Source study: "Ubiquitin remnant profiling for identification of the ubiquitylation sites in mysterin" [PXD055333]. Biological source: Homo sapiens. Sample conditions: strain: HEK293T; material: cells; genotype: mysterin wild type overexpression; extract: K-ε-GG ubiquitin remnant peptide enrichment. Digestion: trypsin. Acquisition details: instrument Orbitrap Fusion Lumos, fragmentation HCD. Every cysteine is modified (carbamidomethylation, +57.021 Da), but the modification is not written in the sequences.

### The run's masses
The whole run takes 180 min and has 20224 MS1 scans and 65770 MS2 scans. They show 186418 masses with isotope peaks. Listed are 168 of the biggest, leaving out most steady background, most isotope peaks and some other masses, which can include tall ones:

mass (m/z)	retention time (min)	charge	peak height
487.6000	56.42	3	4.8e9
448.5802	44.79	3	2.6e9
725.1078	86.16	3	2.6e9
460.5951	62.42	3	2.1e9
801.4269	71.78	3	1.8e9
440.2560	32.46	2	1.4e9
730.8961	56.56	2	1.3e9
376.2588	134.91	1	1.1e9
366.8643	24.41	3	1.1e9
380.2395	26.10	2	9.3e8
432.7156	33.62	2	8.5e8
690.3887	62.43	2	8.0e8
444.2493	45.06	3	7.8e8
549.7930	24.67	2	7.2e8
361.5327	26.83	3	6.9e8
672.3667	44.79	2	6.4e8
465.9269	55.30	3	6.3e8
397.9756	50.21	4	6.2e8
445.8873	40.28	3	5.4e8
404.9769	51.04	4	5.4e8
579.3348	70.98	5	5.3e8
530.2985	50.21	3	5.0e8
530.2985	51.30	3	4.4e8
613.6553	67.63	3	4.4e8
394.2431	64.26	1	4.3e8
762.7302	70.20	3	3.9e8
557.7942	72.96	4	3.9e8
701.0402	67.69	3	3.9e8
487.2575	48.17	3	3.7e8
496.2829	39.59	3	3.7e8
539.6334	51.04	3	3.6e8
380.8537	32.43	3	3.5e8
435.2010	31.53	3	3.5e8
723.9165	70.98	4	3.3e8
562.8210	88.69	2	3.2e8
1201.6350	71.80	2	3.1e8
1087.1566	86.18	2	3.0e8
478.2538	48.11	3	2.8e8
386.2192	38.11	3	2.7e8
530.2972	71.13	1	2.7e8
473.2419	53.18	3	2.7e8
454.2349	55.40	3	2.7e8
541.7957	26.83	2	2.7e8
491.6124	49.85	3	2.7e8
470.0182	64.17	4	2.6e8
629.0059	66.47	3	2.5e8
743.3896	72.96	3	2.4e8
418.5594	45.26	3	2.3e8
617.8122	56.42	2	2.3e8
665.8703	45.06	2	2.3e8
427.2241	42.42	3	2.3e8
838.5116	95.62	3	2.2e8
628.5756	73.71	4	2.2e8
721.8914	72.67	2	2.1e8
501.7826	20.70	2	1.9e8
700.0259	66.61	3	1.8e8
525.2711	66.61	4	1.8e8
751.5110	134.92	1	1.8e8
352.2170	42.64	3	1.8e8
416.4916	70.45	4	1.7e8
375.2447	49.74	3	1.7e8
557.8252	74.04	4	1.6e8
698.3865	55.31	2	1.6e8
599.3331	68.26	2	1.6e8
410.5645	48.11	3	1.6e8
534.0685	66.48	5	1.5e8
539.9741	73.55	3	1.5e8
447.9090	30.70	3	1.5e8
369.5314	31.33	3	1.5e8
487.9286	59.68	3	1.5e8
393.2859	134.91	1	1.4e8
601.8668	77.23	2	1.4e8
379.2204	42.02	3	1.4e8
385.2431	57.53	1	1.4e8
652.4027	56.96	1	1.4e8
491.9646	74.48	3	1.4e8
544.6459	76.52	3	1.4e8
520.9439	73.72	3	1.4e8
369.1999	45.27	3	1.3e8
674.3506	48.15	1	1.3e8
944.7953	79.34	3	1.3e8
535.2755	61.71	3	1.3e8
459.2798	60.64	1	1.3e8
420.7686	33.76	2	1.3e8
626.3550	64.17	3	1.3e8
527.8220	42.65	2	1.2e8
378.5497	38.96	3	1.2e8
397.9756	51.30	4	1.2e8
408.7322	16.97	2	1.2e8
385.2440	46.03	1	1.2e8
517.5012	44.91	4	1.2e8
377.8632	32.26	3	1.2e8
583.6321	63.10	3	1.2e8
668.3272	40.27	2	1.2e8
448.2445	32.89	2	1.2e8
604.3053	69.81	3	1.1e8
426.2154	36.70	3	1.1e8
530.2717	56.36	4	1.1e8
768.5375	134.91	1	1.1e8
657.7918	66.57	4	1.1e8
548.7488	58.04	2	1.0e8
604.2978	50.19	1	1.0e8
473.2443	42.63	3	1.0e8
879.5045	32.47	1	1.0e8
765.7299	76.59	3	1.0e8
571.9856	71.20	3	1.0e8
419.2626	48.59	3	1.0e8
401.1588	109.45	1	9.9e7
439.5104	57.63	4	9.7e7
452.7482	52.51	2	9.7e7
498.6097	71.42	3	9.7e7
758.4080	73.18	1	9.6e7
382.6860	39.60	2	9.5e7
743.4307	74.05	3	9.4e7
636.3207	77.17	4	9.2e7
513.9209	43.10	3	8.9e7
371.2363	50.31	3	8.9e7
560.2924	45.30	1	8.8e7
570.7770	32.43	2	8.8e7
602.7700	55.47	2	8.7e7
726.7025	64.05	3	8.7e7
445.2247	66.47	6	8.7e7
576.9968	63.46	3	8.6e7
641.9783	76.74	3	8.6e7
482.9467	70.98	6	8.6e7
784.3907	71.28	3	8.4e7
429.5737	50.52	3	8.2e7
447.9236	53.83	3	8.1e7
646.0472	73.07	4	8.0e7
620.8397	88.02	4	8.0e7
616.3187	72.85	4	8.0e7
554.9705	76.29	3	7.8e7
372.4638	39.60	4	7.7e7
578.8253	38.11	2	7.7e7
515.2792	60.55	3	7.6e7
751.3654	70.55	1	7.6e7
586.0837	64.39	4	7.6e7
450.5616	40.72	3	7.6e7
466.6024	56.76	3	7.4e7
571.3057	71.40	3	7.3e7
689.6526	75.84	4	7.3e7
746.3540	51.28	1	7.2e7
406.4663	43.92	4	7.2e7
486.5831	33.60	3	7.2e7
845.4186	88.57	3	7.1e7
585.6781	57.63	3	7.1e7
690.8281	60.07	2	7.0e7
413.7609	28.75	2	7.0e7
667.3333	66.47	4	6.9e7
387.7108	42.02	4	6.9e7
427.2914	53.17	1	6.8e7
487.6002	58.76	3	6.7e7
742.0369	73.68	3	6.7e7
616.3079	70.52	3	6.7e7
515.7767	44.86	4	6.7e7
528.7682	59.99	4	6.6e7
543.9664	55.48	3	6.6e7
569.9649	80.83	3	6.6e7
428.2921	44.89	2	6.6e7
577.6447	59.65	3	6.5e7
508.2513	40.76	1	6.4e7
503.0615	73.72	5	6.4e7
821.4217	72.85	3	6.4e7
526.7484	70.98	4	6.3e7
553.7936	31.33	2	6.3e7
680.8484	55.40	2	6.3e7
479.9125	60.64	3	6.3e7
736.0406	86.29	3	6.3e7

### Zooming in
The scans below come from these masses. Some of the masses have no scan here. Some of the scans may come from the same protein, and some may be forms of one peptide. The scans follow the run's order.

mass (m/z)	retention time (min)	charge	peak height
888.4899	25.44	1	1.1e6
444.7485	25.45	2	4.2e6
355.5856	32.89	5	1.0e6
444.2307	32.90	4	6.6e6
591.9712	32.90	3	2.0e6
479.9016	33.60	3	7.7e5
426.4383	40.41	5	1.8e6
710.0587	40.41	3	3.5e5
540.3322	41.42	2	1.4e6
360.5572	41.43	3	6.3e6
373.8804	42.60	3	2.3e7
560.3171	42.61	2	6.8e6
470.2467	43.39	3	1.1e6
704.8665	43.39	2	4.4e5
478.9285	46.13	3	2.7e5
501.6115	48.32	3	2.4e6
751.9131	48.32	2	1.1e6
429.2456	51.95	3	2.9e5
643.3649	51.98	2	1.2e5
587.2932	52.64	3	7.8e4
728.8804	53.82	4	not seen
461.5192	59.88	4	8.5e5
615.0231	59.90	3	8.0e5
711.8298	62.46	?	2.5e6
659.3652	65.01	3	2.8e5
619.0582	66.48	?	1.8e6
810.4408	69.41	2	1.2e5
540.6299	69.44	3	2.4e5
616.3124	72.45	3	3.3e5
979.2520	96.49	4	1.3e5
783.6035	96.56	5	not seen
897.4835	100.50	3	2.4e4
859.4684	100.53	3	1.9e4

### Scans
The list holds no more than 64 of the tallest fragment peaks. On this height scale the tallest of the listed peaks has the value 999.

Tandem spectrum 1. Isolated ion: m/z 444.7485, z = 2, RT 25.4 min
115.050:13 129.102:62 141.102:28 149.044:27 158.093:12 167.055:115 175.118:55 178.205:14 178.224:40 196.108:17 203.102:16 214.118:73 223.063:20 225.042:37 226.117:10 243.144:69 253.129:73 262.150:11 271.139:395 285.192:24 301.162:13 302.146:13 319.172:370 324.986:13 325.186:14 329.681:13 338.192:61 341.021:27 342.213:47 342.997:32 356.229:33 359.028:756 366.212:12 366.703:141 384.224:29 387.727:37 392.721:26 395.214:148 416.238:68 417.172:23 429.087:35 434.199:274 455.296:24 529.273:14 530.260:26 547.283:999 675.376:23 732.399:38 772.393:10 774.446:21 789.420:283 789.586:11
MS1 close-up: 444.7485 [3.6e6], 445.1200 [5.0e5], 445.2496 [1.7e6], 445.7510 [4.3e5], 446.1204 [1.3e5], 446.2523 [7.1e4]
What each peak is:
175.118,y(1) +R
262.150,y(2) +S
319.172,y(3) +G
434.199,y(4) +D
547.283,y(5) +L
789.420,y(6) +K[+114.0429]
395.214,y(6)(2+)
342.213,b(2) +VK[+114.0429]
455.296,b(3) +L
158.093,y(1)-17
301.162,y(3)-18
302.146,y(3)-17
417.172,y(4)-17
529.273,y(5)-18
530.260,y(5)-17
772.393,y(6)-17
325.186,b(2)-17
356.229,int(K[+114.0429]L)
Interpretation: VK[+114.0429]LDGSR
Estimated confidence: 0.99
Next best: nothing close

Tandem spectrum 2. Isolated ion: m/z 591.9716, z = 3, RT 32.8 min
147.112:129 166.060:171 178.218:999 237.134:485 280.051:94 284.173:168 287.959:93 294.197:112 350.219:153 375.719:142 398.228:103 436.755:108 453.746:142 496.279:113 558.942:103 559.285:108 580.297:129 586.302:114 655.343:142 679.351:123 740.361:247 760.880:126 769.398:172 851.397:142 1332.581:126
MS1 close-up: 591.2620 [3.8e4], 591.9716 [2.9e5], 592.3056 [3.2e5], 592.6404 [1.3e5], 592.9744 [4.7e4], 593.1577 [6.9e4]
What each peak is:
147.112,y(1) +K
284.173,y(2) +H
740.361,y(6)
655.343,y(10)(2+)
769.398,y(12)(2+) +LD
237.134,b(2) +VH
350.219,b(3) +L
453.746,b(7)(2+)
851.397,y(7)-17
760.880,y(12)-17(2+)
586.302,p-17(3+)
Interpretation: VHLDK[+114.0429]AQQNNVEHK
Estimated confidence: 0.99
Next best: nothing close

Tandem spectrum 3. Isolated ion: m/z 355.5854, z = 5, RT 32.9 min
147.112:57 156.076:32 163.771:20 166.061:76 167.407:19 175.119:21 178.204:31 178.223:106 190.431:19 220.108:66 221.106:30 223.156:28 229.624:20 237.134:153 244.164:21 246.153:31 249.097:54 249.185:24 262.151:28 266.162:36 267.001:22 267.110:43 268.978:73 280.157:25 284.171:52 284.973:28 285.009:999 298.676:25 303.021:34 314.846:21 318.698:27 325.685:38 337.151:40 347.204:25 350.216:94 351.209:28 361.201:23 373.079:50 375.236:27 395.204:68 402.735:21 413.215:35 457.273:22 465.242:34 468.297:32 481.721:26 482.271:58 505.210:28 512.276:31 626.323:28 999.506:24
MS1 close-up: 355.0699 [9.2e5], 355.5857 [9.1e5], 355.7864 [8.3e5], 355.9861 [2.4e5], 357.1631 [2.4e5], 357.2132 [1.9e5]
The same neutral mass as scan 2, in a different charge state and at about the same time. The peaks in common include scan 2's b(2), b(3), y(1) and y(2).
What each peak is:
147.112,y(1) +K
284.171,y(2) +H
413.215,y(3) +E
512.276,y(4) +V
626.323,y(5) +N
237.134,b(2) +VH
350.216,b(3) +L
465.242,b(4) +D
266.162,y(2)-18
395.204,y(3)-18
Interpretation: VHLDK[+114.0429]AQQNNVEHK
Estimated confidence: 0.99
Next best: nothing close

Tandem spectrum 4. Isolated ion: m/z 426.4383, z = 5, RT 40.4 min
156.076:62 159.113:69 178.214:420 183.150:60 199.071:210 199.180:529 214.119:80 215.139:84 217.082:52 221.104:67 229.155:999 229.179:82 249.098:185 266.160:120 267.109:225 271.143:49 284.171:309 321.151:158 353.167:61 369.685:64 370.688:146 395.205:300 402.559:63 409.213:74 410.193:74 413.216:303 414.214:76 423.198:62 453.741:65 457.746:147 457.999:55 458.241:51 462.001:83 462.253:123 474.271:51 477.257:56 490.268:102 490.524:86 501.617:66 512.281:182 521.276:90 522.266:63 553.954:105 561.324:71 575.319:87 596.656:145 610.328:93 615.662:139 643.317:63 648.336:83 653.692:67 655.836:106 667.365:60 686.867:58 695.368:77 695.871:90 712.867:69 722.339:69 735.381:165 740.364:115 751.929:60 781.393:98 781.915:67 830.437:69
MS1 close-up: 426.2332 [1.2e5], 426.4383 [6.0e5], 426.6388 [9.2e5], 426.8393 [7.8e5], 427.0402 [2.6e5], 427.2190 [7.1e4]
Relative to scan 3, this peptide measures about 354.26 Da heavier. Shared peaks include scan 3's y(2), y(3) and y(4).
What each peak is:
284.171,y(2) +HK
413.216,y(3) +E
512.281,y(4) +V
740.364,y(6) +NN
370.688,y(6)(2+)
655.836,y(11)(2+)
830.437,y(14)(2+) +VHL
553.954,y(14)(3+)
751.929,b(12)(2+)
501.617,b(12)(3+)
615.662,b(15)(3+) +NVE
266.160,y(2)-18
395.205,y(3)-18
199.180,a(2)
Interpretation: LIK[+114.0429]VHLDKAQQNNVEHK
Estimated confidence: 0.75
Next best: LIKVHLDK[+114.0429]AQQNNVEHK (prob. 0.10)
The site of the modification is ambiguous.

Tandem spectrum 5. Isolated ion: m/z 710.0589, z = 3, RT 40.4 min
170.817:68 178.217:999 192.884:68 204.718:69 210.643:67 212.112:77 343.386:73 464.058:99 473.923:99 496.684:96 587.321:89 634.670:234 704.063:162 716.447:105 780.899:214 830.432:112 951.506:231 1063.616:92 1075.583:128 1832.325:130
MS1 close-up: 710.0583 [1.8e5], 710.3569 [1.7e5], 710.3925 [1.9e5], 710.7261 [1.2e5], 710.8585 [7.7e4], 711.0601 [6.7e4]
What each peak is:
780.899,y(13)(2+)
830.432,y(14)(2+) +V
951.506,y(15)(2+) +K[+114.0429]
634.670,y(15)(3+)
704.063,p-18(3+)
Interpretation: LIK[+114.0429]VHLDKAQQNNVEHK
Estimated confidence: 0.60
Next best: nothing close

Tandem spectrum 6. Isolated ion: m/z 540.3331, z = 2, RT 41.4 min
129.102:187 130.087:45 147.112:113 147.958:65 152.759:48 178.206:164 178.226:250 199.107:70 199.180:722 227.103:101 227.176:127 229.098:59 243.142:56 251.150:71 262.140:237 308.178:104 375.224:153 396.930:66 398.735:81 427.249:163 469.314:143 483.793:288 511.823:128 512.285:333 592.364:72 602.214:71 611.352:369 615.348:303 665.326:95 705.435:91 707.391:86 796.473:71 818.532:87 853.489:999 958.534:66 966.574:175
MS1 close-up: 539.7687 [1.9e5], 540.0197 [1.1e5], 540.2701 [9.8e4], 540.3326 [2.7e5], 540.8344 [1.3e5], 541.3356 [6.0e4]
What each peak is:
147.112,y(1) +K
262.140,y(2) +D
375.224,y(3) +L
512.285,y(4) +H
611.352,y(5) +V
853.489,y(6) +K[+114.0429]
427.249,y(6)(2+)
966.574,y(7) +I
483.793,y(7)(2+)
227.176,b(2) +LI
469.314,b(3) +K[+114.0429]
705.435,b(5) +VH
818.532,b(6) +L
129.102,y(1)-18
130.087,y(1)-17
199.180,a(2)
251.150,int(HL)
Interpretation: LIK[+114.0429]VHLDK
Estimated confidence: 0.99
Next best: nothing close

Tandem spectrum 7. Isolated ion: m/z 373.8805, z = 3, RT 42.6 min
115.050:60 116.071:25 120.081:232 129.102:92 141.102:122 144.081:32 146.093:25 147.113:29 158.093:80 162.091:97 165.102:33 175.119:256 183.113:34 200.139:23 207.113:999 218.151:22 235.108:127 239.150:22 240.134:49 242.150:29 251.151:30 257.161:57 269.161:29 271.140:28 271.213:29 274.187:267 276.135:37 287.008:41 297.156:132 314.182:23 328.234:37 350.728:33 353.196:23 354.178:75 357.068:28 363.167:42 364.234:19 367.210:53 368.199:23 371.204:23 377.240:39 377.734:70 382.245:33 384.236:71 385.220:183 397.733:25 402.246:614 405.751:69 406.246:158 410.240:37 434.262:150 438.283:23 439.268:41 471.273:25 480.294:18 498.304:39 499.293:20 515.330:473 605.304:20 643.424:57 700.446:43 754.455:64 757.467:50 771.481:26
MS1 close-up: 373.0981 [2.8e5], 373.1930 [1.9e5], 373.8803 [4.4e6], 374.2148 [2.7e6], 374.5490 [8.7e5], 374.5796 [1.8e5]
What each peak is:
175.119,y(1) +R
274.187,y(2) +V
402.246,y(3) +Q
515.330,y(4) +I
757.467,y(5) +K[+114.0429]
235.108,b(2) +SF
363.167,b(3) +Q
605.304,b(4) +K[+114.0429]
158.093,y(1)-17
257.161,y(2)-17
384.236,y(3)-18
385.220,y(3)-17
498.304,y(4)-17
207.113,a(2)
242.150,int(IQ)
276.135,int(FQ)
371.204,int(QK[+114.0429])
120.081,immonium F
Interpretation: SFQK[+114.0429]IQVR
Estimated confidence: 0.99
Next best: nothing close

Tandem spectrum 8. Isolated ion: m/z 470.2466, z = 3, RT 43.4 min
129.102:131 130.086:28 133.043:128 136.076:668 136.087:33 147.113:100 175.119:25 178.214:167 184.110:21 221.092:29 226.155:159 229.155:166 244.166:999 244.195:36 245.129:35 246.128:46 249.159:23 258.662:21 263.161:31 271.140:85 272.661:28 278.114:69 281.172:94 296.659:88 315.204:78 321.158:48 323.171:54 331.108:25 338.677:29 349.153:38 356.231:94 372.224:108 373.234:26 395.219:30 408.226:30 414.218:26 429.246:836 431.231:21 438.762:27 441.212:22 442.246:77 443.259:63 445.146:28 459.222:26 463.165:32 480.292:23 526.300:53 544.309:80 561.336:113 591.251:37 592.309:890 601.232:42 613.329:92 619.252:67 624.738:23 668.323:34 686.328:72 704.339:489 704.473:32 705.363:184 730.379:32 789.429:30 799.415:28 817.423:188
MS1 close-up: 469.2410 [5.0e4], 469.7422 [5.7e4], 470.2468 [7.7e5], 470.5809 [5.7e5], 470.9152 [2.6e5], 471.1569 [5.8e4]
What each peak is:
147.113,y(1) +K
244.166,y(2) +P
315.204,y(3) +A
372.224,y(4) +G
429.246,y(5) +G
592.309,y(6) +Y
296.659,y(6)(2+)
356.231,b(2) +LK[+114.0429]
443.259,b(3) +S
544.309,b(4) +T
272.661,b(4)(2+)
704.339,b(5) +C
817.423,b(6) +I
129.102,y(1)-18
130.086,y(1)-17
226.155,y(2)-18
526.300,b(4)-18
686.328,b(5)-18
799.415,b(6)-18
789.429,a(6)
221.092,int(YG)
278.114,int(YGG)
349.153,int(YGGA)
133.043,immonium C(cam)
136.076,immonium Y
Interpretation: LK[+114.0429]STCIYGGAPK
Estimated confidence: 0.99
Next best: nothing close

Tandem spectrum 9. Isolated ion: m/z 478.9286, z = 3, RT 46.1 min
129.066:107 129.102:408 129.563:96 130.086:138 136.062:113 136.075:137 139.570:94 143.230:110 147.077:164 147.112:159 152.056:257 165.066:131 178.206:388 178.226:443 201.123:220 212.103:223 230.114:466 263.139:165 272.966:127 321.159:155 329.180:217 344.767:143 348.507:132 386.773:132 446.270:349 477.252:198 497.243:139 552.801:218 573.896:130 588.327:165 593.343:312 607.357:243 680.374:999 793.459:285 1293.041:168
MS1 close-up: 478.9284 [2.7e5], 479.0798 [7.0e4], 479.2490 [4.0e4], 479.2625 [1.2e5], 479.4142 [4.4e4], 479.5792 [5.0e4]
What each peak is:
147.112,y(1) +K
446.270,y(3) +K[+114.0429]G
593.343,y(4) +F
680.374,y(5) +S
793.459,y(6) +L
230.114,b(2) +TQ
329.180,b(3) +V
129.102,y(1)-18
130.086,y(1)-17
212.103,b(2)-18
497.243,b(6)-17
129.066,int(AG)
201.123,int(LS)
Interpretation: TQVAGGQLSFK[+114.0429]GK
Estimated confidence: 0.99
Next best: nothing close

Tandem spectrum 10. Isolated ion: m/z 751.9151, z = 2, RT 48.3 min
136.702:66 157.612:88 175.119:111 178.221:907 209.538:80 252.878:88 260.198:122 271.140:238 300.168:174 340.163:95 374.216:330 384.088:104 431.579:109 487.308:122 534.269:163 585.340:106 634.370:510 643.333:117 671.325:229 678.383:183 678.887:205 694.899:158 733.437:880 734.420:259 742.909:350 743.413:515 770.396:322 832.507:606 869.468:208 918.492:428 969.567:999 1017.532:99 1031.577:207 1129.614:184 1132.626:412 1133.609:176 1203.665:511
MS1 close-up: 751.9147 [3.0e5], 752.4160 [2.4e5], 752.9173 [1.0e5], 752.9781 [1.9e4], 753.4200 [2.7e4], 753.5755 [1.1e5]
What each peak is:
175.119,y(1) +R
374.216,y(3) +AQ
634.370,y(5) +FI
733.437,y(6) +V
832.507,y(7) +V
969.567,y(8) +H
678.383,y(11)(2+) +SGK[+114.0429]
534.269,b(4)
671.325,b(5) +H
770.396,b(6) +V
869.468,b(7) +V
1129.614,b(9) +FI
643.333,a(5)
742.909,p-18(2+)
300.168,int(GK[+114.0429])
678.887,y(11)(2+) 13C
743.413,p-18(2+) 13C
Interpretation: FSGK[+114.0429]HVVFIAQR
Estimated confidence: 0.99
Next best: nothing close

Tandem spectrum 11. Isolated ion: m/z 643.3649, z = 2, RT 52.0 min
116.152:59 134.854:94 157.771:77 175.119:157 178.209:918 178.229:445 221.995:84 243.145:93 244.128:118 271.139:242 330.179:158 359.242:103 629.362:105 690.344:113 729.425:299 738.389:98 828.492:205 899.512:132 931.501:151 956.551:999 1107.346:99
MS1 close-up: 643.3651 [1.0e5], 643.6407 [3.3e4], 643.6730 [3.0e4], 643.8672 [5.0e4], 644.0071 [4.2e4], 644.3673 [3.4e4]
What each peak is:
175.119,y(1) +R
359.242,y(3) +AI
729.425,y(7)
828.492,y(8) +V
956.551,y(10) +GA
330.179,b(2) +SK[+114.0429]
Interpretation: SK[+114.0429]GAVAIADAIR
Estimated confidence: 0.90
Next best: nothing close

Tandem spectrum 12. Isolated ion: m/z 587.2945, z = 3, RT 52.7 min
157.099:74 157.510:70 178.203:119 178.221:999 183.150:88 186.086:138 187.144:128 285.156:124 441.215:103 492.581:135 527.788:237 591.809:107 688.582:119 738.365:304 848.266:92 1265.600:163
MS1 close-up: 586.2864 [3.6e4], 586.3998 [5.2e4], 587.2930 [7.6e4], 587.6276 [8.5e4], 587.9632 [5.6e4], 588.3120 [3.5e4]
What each peak is:
1265.600,y(10)
738.365,y(12)(2+) +PL
492.581,y(12)(3+)
186.086,b(2) +NA
285.156,b(3) +V
Interpretation: NAVPLGTTAK[+114.0429]EEMER
Estimated confidence: 0.60
Next best: nothing close

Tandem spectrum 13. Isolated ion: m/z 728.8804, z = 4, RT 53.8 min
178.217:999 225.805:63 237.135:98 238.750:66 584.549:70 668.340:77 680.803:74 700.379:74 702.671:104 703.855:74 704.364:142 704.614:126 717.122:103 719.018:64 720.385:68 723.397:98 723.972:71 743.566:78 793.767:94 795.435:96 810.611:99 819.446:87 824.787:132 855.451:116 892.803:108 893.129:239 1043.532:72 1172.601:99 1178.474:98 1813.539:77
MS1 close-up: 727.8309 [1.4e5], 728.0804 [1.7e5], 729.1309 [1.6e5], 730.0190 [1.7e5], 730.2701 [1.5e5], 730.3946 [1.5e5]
What each peak is:
795.435,y(6)
1043.532,y(8) +TF
1172.601,y(9) +E
700.379,y(11)(2+) +KV
892.803,y(22)(3+)
237.135,b(2) +VH
Interpretation: VHLDKAQQNNVEHKVETFSGVYK[+114.0429]K
Estimated confidence: 0.55
Next best: nothing close

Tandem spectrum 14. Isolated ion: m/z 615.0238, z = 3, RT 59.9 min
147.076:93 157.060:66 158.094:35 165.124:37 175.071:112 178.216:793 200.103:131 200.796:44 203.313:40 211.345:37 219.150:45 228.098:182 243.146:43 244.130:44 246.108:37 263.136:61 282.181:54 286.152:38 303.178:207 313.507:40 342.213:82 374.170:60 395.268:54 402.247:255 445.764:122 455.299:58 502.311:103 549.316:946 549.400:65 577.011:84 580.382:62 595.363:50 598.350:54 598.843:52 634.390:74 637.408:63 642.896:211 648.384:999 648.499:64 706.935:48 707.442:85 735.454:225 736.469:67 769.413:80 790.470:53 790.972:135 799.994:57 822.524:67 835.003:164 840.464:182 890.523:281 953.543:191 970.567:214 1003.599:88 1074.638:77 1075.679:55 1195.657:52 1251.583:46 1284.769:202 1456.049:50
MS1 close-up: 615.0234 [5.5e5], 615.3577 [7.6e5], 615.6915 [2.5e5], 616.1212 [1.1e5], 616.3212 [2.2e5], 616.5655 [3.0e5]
What each peak is:
303.178,y(3) +AGR
402.247,y(4) +V
549.316,y(5) +F
648.384,y(6) +V
890.523,y(7) +K[+114.0429]
445.764,y(7)(2+)
1003.599,y(8) +L
502.311,y(8)(2+)
1074.638,y(9) +A
1284.769,y(11) +PL
642.896,y(11)(2+)
706.935,y(12)(2+) +K
735.454,y(13)(2+) +G
835.003,y(15)(2+) +AQ
175.071,b(2) +SS
246.108,b(3) +A
374.170,b(4) +Q
769.413,b(8)
840.464,b(9) +A
953.543,b(10) +L
1195.657,b(11) +K[+114.0429]
598.350,b(11)(2+)
158.094,y(1)-17
286.152,y(3)-17
634.390,y(11)-17(2+)
790.972,y(14)-17(2+)
157.060,b(2)-18
228.098,b(3)-18
147.076,a(2)
200.103,int(AQ)
282.181,int(PLA)
342.213,int(K[+114.0429]V)
395.268,int(PLAL)
455.299,int(LK[+114.0429]V)
637.408,int(PLALK[+114.0429])
736.469,int(PLALK[+114.0429]V)
Interpretation: SSAQGKPLALK[+114.0429]VFVAGR
Estimated confidence: 0.99
Next best: nothing close

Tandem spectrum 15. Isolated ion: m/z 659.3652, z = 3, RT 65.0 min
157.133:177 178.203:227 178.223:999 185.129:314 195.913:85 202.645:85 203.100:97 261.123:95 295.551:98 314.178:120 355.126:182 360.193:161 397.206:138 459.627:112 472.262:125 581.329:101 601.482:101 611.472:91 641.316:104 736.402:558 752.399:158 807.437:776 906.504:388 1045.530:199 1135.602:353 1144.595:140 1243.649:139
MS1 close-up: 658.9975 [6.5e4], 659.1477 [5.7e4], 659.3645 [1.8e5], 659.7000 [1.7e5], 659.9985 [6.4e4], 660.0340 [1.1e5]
What each peak is:
736.402,y(7)
807.437,y(8) +A
906.504,y(9) +V
1135.602,y(11) +TQ
185.129,b(2) +LA
360.193,y(7)-17(2+)
397.206,b(4)-18
581.329,b(6)-18
157.133,a(2)
Interpretation: LAETLAK[+114.0429]TQVAGGQLSFK
Estimated confidence: 0.90
Next best: nothing close

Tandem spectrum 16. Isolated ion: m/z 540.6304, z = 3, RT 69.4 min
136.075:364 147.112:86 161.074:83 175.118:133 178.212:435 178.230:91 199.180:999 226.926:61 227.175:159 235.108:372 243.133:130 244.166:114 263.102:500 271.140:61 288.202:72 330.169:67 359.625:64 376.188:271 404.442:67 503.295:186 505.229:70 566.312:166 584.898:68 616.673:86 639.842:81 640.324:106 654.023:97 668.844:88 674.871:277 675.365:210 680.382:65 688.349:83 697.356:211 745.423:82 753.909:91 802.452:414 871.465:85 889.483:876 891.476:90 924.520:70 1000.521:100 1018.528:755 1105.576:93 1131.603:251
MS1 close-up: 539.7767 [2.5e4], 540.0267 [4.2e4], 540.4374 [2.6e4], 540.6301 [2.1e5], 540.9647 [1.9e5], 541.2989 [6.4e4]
What each peak is:
175.118,y(1) +R
288.202,y(2) +L
503.295,y(4) +TN
745.423,y(5) +K[+114.0429]
802.452,y(6) +G
889.483,y(7) +S
1018.528,y(8) +E
1131.603,y(9) +L
566.312,y(9)(2+)
639.842,y(10)(2+) +F
697.356,y(11)(2+) +D
753.909,y(12)(2+) +I
227.175,b(2) +LI
871.465,y(7)-18
1000.521,y(8)-18
688.349,y(11)-18(2+)
199.180,a(2)
235.108,int(DF-28)
243.133,int(LE)
263.102,int(DF)
376.188,int(IDF)
505.229,int(DFLE)
Interpretation: LIDFLESGK[+114.0429]TNLR
Estimated confidence: 0.99
Next best: nothing close

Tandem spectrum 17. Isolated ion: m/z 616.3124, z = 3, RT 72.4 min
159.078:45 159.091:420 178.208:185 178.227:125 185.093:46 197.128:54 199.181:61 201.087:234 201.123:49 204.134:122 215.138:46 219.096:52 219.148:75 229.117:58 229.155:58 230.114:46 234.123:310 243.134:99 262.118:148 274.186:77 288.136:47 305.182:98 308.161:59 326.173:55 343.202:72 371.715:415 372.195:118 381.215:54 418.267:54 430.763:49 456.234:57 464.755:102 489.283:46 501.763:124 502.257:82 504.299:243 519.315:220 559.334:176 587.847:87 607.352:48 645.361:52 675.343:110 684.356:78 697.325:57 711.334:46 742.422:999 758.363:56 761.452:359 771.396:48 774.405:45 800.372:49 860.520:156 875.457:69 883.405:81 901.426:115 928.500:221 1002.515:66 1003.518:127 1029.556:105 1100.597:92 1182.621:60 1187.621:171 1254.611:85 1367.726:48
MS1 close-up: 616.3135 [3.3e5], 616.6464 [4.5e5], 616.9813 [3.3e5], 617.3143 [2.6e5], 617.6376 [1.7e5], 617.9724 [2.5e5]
What each peak is:
274.186,y(2) +VR
645.361,y(4) +K[+114.0429]E
742.422,y(5) +P
371.715,y(5)(2+)
928.500,y(6) +W
464.755,y(6)(2+)
1029.556,y(7) +T
1100.597,y(8) +A
1187.621,y(9) +S
230.114,b(2) +QT
343.202,b(3) +L
326.173,b(3)-17
456.234,b(4)-18
800.372,b(7)-18
901.426,b(8)-18
159.091,immonium W
Interpretation: QTLMWSATWPK[+114.0429]EVR
Estimated confidence: 0.99
Next best: nothing close

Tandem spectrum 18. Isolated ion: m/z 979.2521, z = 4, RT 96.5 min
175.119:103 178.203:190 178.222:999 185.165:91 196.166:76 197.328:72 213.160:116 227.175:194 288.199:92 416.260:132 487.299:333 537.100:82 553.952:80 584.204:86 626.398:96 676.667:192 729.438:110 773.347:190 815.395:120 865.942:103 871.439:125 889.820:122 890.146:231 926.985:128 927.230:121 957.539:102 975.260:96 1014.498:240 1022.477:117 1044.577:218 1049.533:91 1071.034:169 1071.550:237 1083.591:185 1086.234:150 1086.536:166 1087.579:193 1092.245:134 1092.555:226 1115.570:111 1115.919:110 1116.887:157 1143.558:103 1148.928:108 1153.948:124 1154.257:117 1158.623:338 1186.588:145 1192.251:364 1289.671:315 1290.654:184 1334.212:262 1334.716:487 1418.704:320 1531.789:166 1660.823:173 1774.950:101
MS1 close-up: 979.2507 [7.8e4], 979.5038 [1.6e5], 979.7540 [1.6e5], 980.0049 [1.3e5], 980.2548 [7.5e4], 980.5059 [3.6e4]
What each peak is:
175.119,y(1) +R
288.199,y(2) +L
416.260,y(3) +Q
487.299,y(4) +A
729.438,y(5) +K[+114.0429]
957.539,y(7) +DL
1044.577,y(8) +S
1158.623,y(9) +N
1289.671,y(10) +M
1418.704,y(11) +E
1531.789,y(12) +L
1660.823,y(13) +E
213.160,b(2) +IV
871.439,b(16)(2+)
1014.498,b(19)(2+) +SQA
676.667,b(19)(3+)
1071.034,b(20)(2+) +L
185.165,a(2)
Interpretation: IVKPN[+0.9840]GEKPDEFESGISQALLELEMNSDLK[+114.0429]AQLR
Estimated confidence: 0.90
Next best: nothing close

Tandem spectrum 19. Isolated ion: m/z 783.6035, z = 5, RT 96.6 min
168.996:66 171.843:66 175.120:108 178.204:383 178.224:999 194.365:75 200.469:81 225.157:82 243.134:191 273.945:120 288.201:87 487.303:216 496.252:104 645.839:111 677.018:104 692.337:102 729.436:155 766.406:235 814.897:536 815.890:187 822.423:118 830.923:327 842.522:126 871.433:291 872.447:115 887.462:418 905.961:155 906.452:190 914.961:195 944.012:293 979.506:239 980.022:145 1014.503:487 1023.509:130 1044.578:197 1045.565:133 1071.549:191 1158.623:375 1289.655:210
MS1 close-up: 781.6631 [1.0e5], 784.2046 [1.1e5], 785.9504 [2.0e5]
Same neutral mass as scan 18, at another charge and at about the same time. Shared peaks include scan 18's b(19)(2+), y(1), y(2), y(4), y(5), y(8), y(9) and y(10).
What each peak is:
175.120,y(1) +R
288.201,y(2) +L
487.303,y(4) +AQ
729.436,y(5) +K[+114.0429]
842.522,y(6) +L
1044.578,y(8) +SD
1158.623,y(9) +N
1289.655,y(10) +M
766.406,y(12)(2+) +LE
830.923,y(13)(2+) +E
887.462,y(14)(2+) +L
944.012,y(15)(2+) +L
979.506,y(16)(2+) +A
814.897,b(15)(2+)
871.433,b(16)(2+) +I
914.961,b(17)(2+) +S
1014.503,b(19)(2+) +QA
905.961,b(17)-18(2+)
906.452,b(17)-17(2+)
243.134,int(LE)
Interpretation: IVKPN[+0.9840]GEKPDEFESGISQALLELEMNSDLK[+114.0429]AQLR
Estimated confidence: 0.90
Next best: nothing close

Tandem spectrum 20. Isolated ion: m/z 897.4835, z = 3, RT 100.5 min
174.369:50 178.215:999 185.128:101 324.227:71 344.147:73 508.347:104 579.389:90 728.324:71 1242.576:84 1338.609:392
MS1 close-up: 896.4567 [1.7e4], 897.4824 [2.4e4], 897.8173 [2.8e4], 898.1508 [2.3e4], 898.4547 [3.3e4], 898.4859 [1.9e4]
What each peak is:
1338.609,y(12)
185.128,b(2) +AL
579.389,b(6)
324.227,int(PLL)
508.347,int(PLLLA)
Interpretation: ALAPLLLAFVTK[+114.0429]PNSALESCSFAR
Estimated confidence: 0.60
Next best: nothing close

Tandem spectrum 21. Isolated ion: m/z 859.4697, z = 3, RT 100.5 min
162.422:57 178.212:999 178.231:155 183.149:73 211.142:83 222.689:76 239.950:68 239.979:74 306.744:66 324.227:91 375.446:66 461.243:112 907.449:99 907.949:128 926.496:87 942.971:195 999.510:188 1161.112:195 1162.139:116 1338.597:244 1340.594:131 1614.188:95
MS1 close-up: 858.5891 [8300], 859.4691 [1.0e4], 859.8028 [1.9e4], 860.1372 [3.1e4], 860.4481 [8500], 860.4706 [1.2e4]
What each peak is:
1338.597,y(12)
907.449,y(16)(2+)
942.971,y(17)(2+) +A
999.510,y(18)(2+) +L
1161.112,y(21)(2+) +PLL
324.227,int(PLL)
907.949,y(16)(2+) 13C
Interpretation: ALAPLLLAFVTKPNSALESCSFAR
Estimated confidence: 0.60
Next best: nothing close

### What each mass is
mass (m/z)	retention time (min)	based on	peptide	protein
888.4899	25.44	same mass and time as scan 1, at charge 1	VK[+114.0429]LDGSR	RPS7
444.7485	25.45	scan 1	VK[+114.0429]LDGSR	RPS7
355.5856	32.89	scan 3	VHLDK[+114.0429]AQQNNVEHK	RPS7
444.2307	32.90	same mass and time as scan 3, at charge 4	VHLDK[+114.0429]AQQNNVEHK	RPS7
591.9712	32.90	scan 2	VHLDK[+114.0429]AQQNNVEHK	RPS7
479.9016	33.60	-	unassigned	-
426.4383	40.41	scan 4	LIK[+114.0429]VHLDKAQQNNVEHK (site uncertain)	RPS7
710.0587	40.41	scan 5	LIK[+114.0429]VHLDKAQQNNVEHK (uncertain)	RPS7, if the peptide is right
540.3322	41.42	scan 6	LIK[+114.0429]VHLDK	RPS7
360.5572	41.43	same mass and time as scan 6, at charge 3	LIK[+114.0429]VHLDK	RPS7
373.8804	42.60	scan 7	SFQK[+114.0429]IQVR	RPS7
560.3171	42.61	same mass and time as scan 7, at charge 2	SFQK[+114.0429]IQVR	RPS7
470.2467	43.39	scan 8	LK[+114.0429]STCIYGGAPK	DDX17 (or a close relative)
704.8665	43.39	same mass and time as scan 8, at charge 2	LK[+114.0429]STCIYGGAPK	DDX17 (or a close relative)
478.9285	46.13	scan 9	TQVAGGQLSFK[+114.0429]GK	RANGAP1
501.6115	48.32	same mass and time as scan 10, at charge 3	FSGK[+114.0429]HVVFIAQR	RPS7
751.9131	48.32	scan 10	FSGK[+114.0429]HVVFIAQR	RPS7
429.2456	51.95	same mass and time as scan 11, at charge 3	SK[+114.0429]GAVAIADAIR	RANGAP1
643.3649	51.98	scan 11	SK[+114.0429]GAVAIADAIR	RANGAP1
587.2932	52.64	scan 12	NAVPLGTTAK[+114.0429]EEMER (uncertain)	SDHC, if the peptide is right
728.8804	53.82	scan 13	VHLDKAQQNNVEHKVETFSGVYK[+114.0429]K (uncertain)	RPS7, if the peptide is right
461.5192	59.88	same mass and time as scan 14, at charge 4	SSAQGKPLALK[+114.0429]VFVAGR	RANGAP1
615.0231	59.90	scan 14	SSAQGKPLALK[+114.0429]VFVAGR	RANGAP1
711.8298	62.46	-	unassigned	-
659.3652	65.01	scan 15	LAETLAK[+114.0429]TQVAGGQLSFK	RANGAP1
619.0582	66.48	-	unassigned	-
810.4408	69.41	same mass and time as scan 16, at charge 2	LIDFLESGK[+114.0429]TNLR	DDX17
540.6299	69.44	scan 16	LIDFLESGK[+114.0429]TNLR	DDX17
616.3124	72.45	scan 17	QTLMWSATWPK[+114.0429]EVR	DDX17 (or a close relative)
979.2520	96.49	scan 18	IVKPN[+0.9840]GEKPDEFESGISQALLELEMNSDLK[+114.0429]AQLR	RPS7
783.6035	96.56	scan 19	IVKPN[+0.9840]GEKPDEFESGISQALLELEMNSDLK[+114.0429]AQLR	RPS7
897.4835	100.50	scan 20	ALAPLLLAFVTK[+114.0429]PNSALESCSFAR (uncertain)	RANGAP1, if the peptide is right
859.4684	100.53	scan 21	ALAPLLLAFVTKPNSALESCSFAR (uncertain)	RANGAP1, if the peptide is right

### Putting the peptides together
- Scans 1, 2, 3, 4, 6, 7, 10, 18 and 19: 7 peptides of Small ribosomal subunit protein eS7 (RPS7, P62081). These scans cover residues 8-41, 71-78, 87-98 and 146-169 of its 194 residues. Scans 5 and 13 may belong here too.
- Scans 8, 16 and 17: 3 peptides of Probable ATP-dependent RNA helicase DDX17 (DDX17, Q92841). These scans cover residues 273-284, 305-317 and 351-364 of its 729 residues. 2 of the peptides could also come from a close relative.
- Scans 9, 11, 14 and 15: 4 peptides of Ran GTPase-activating protein 1 (RANGAP1, P46060). These scans cover residues 9-28, 173-189 and 278-289 of its 587 residues. Scans 20 and 21 may belong here too.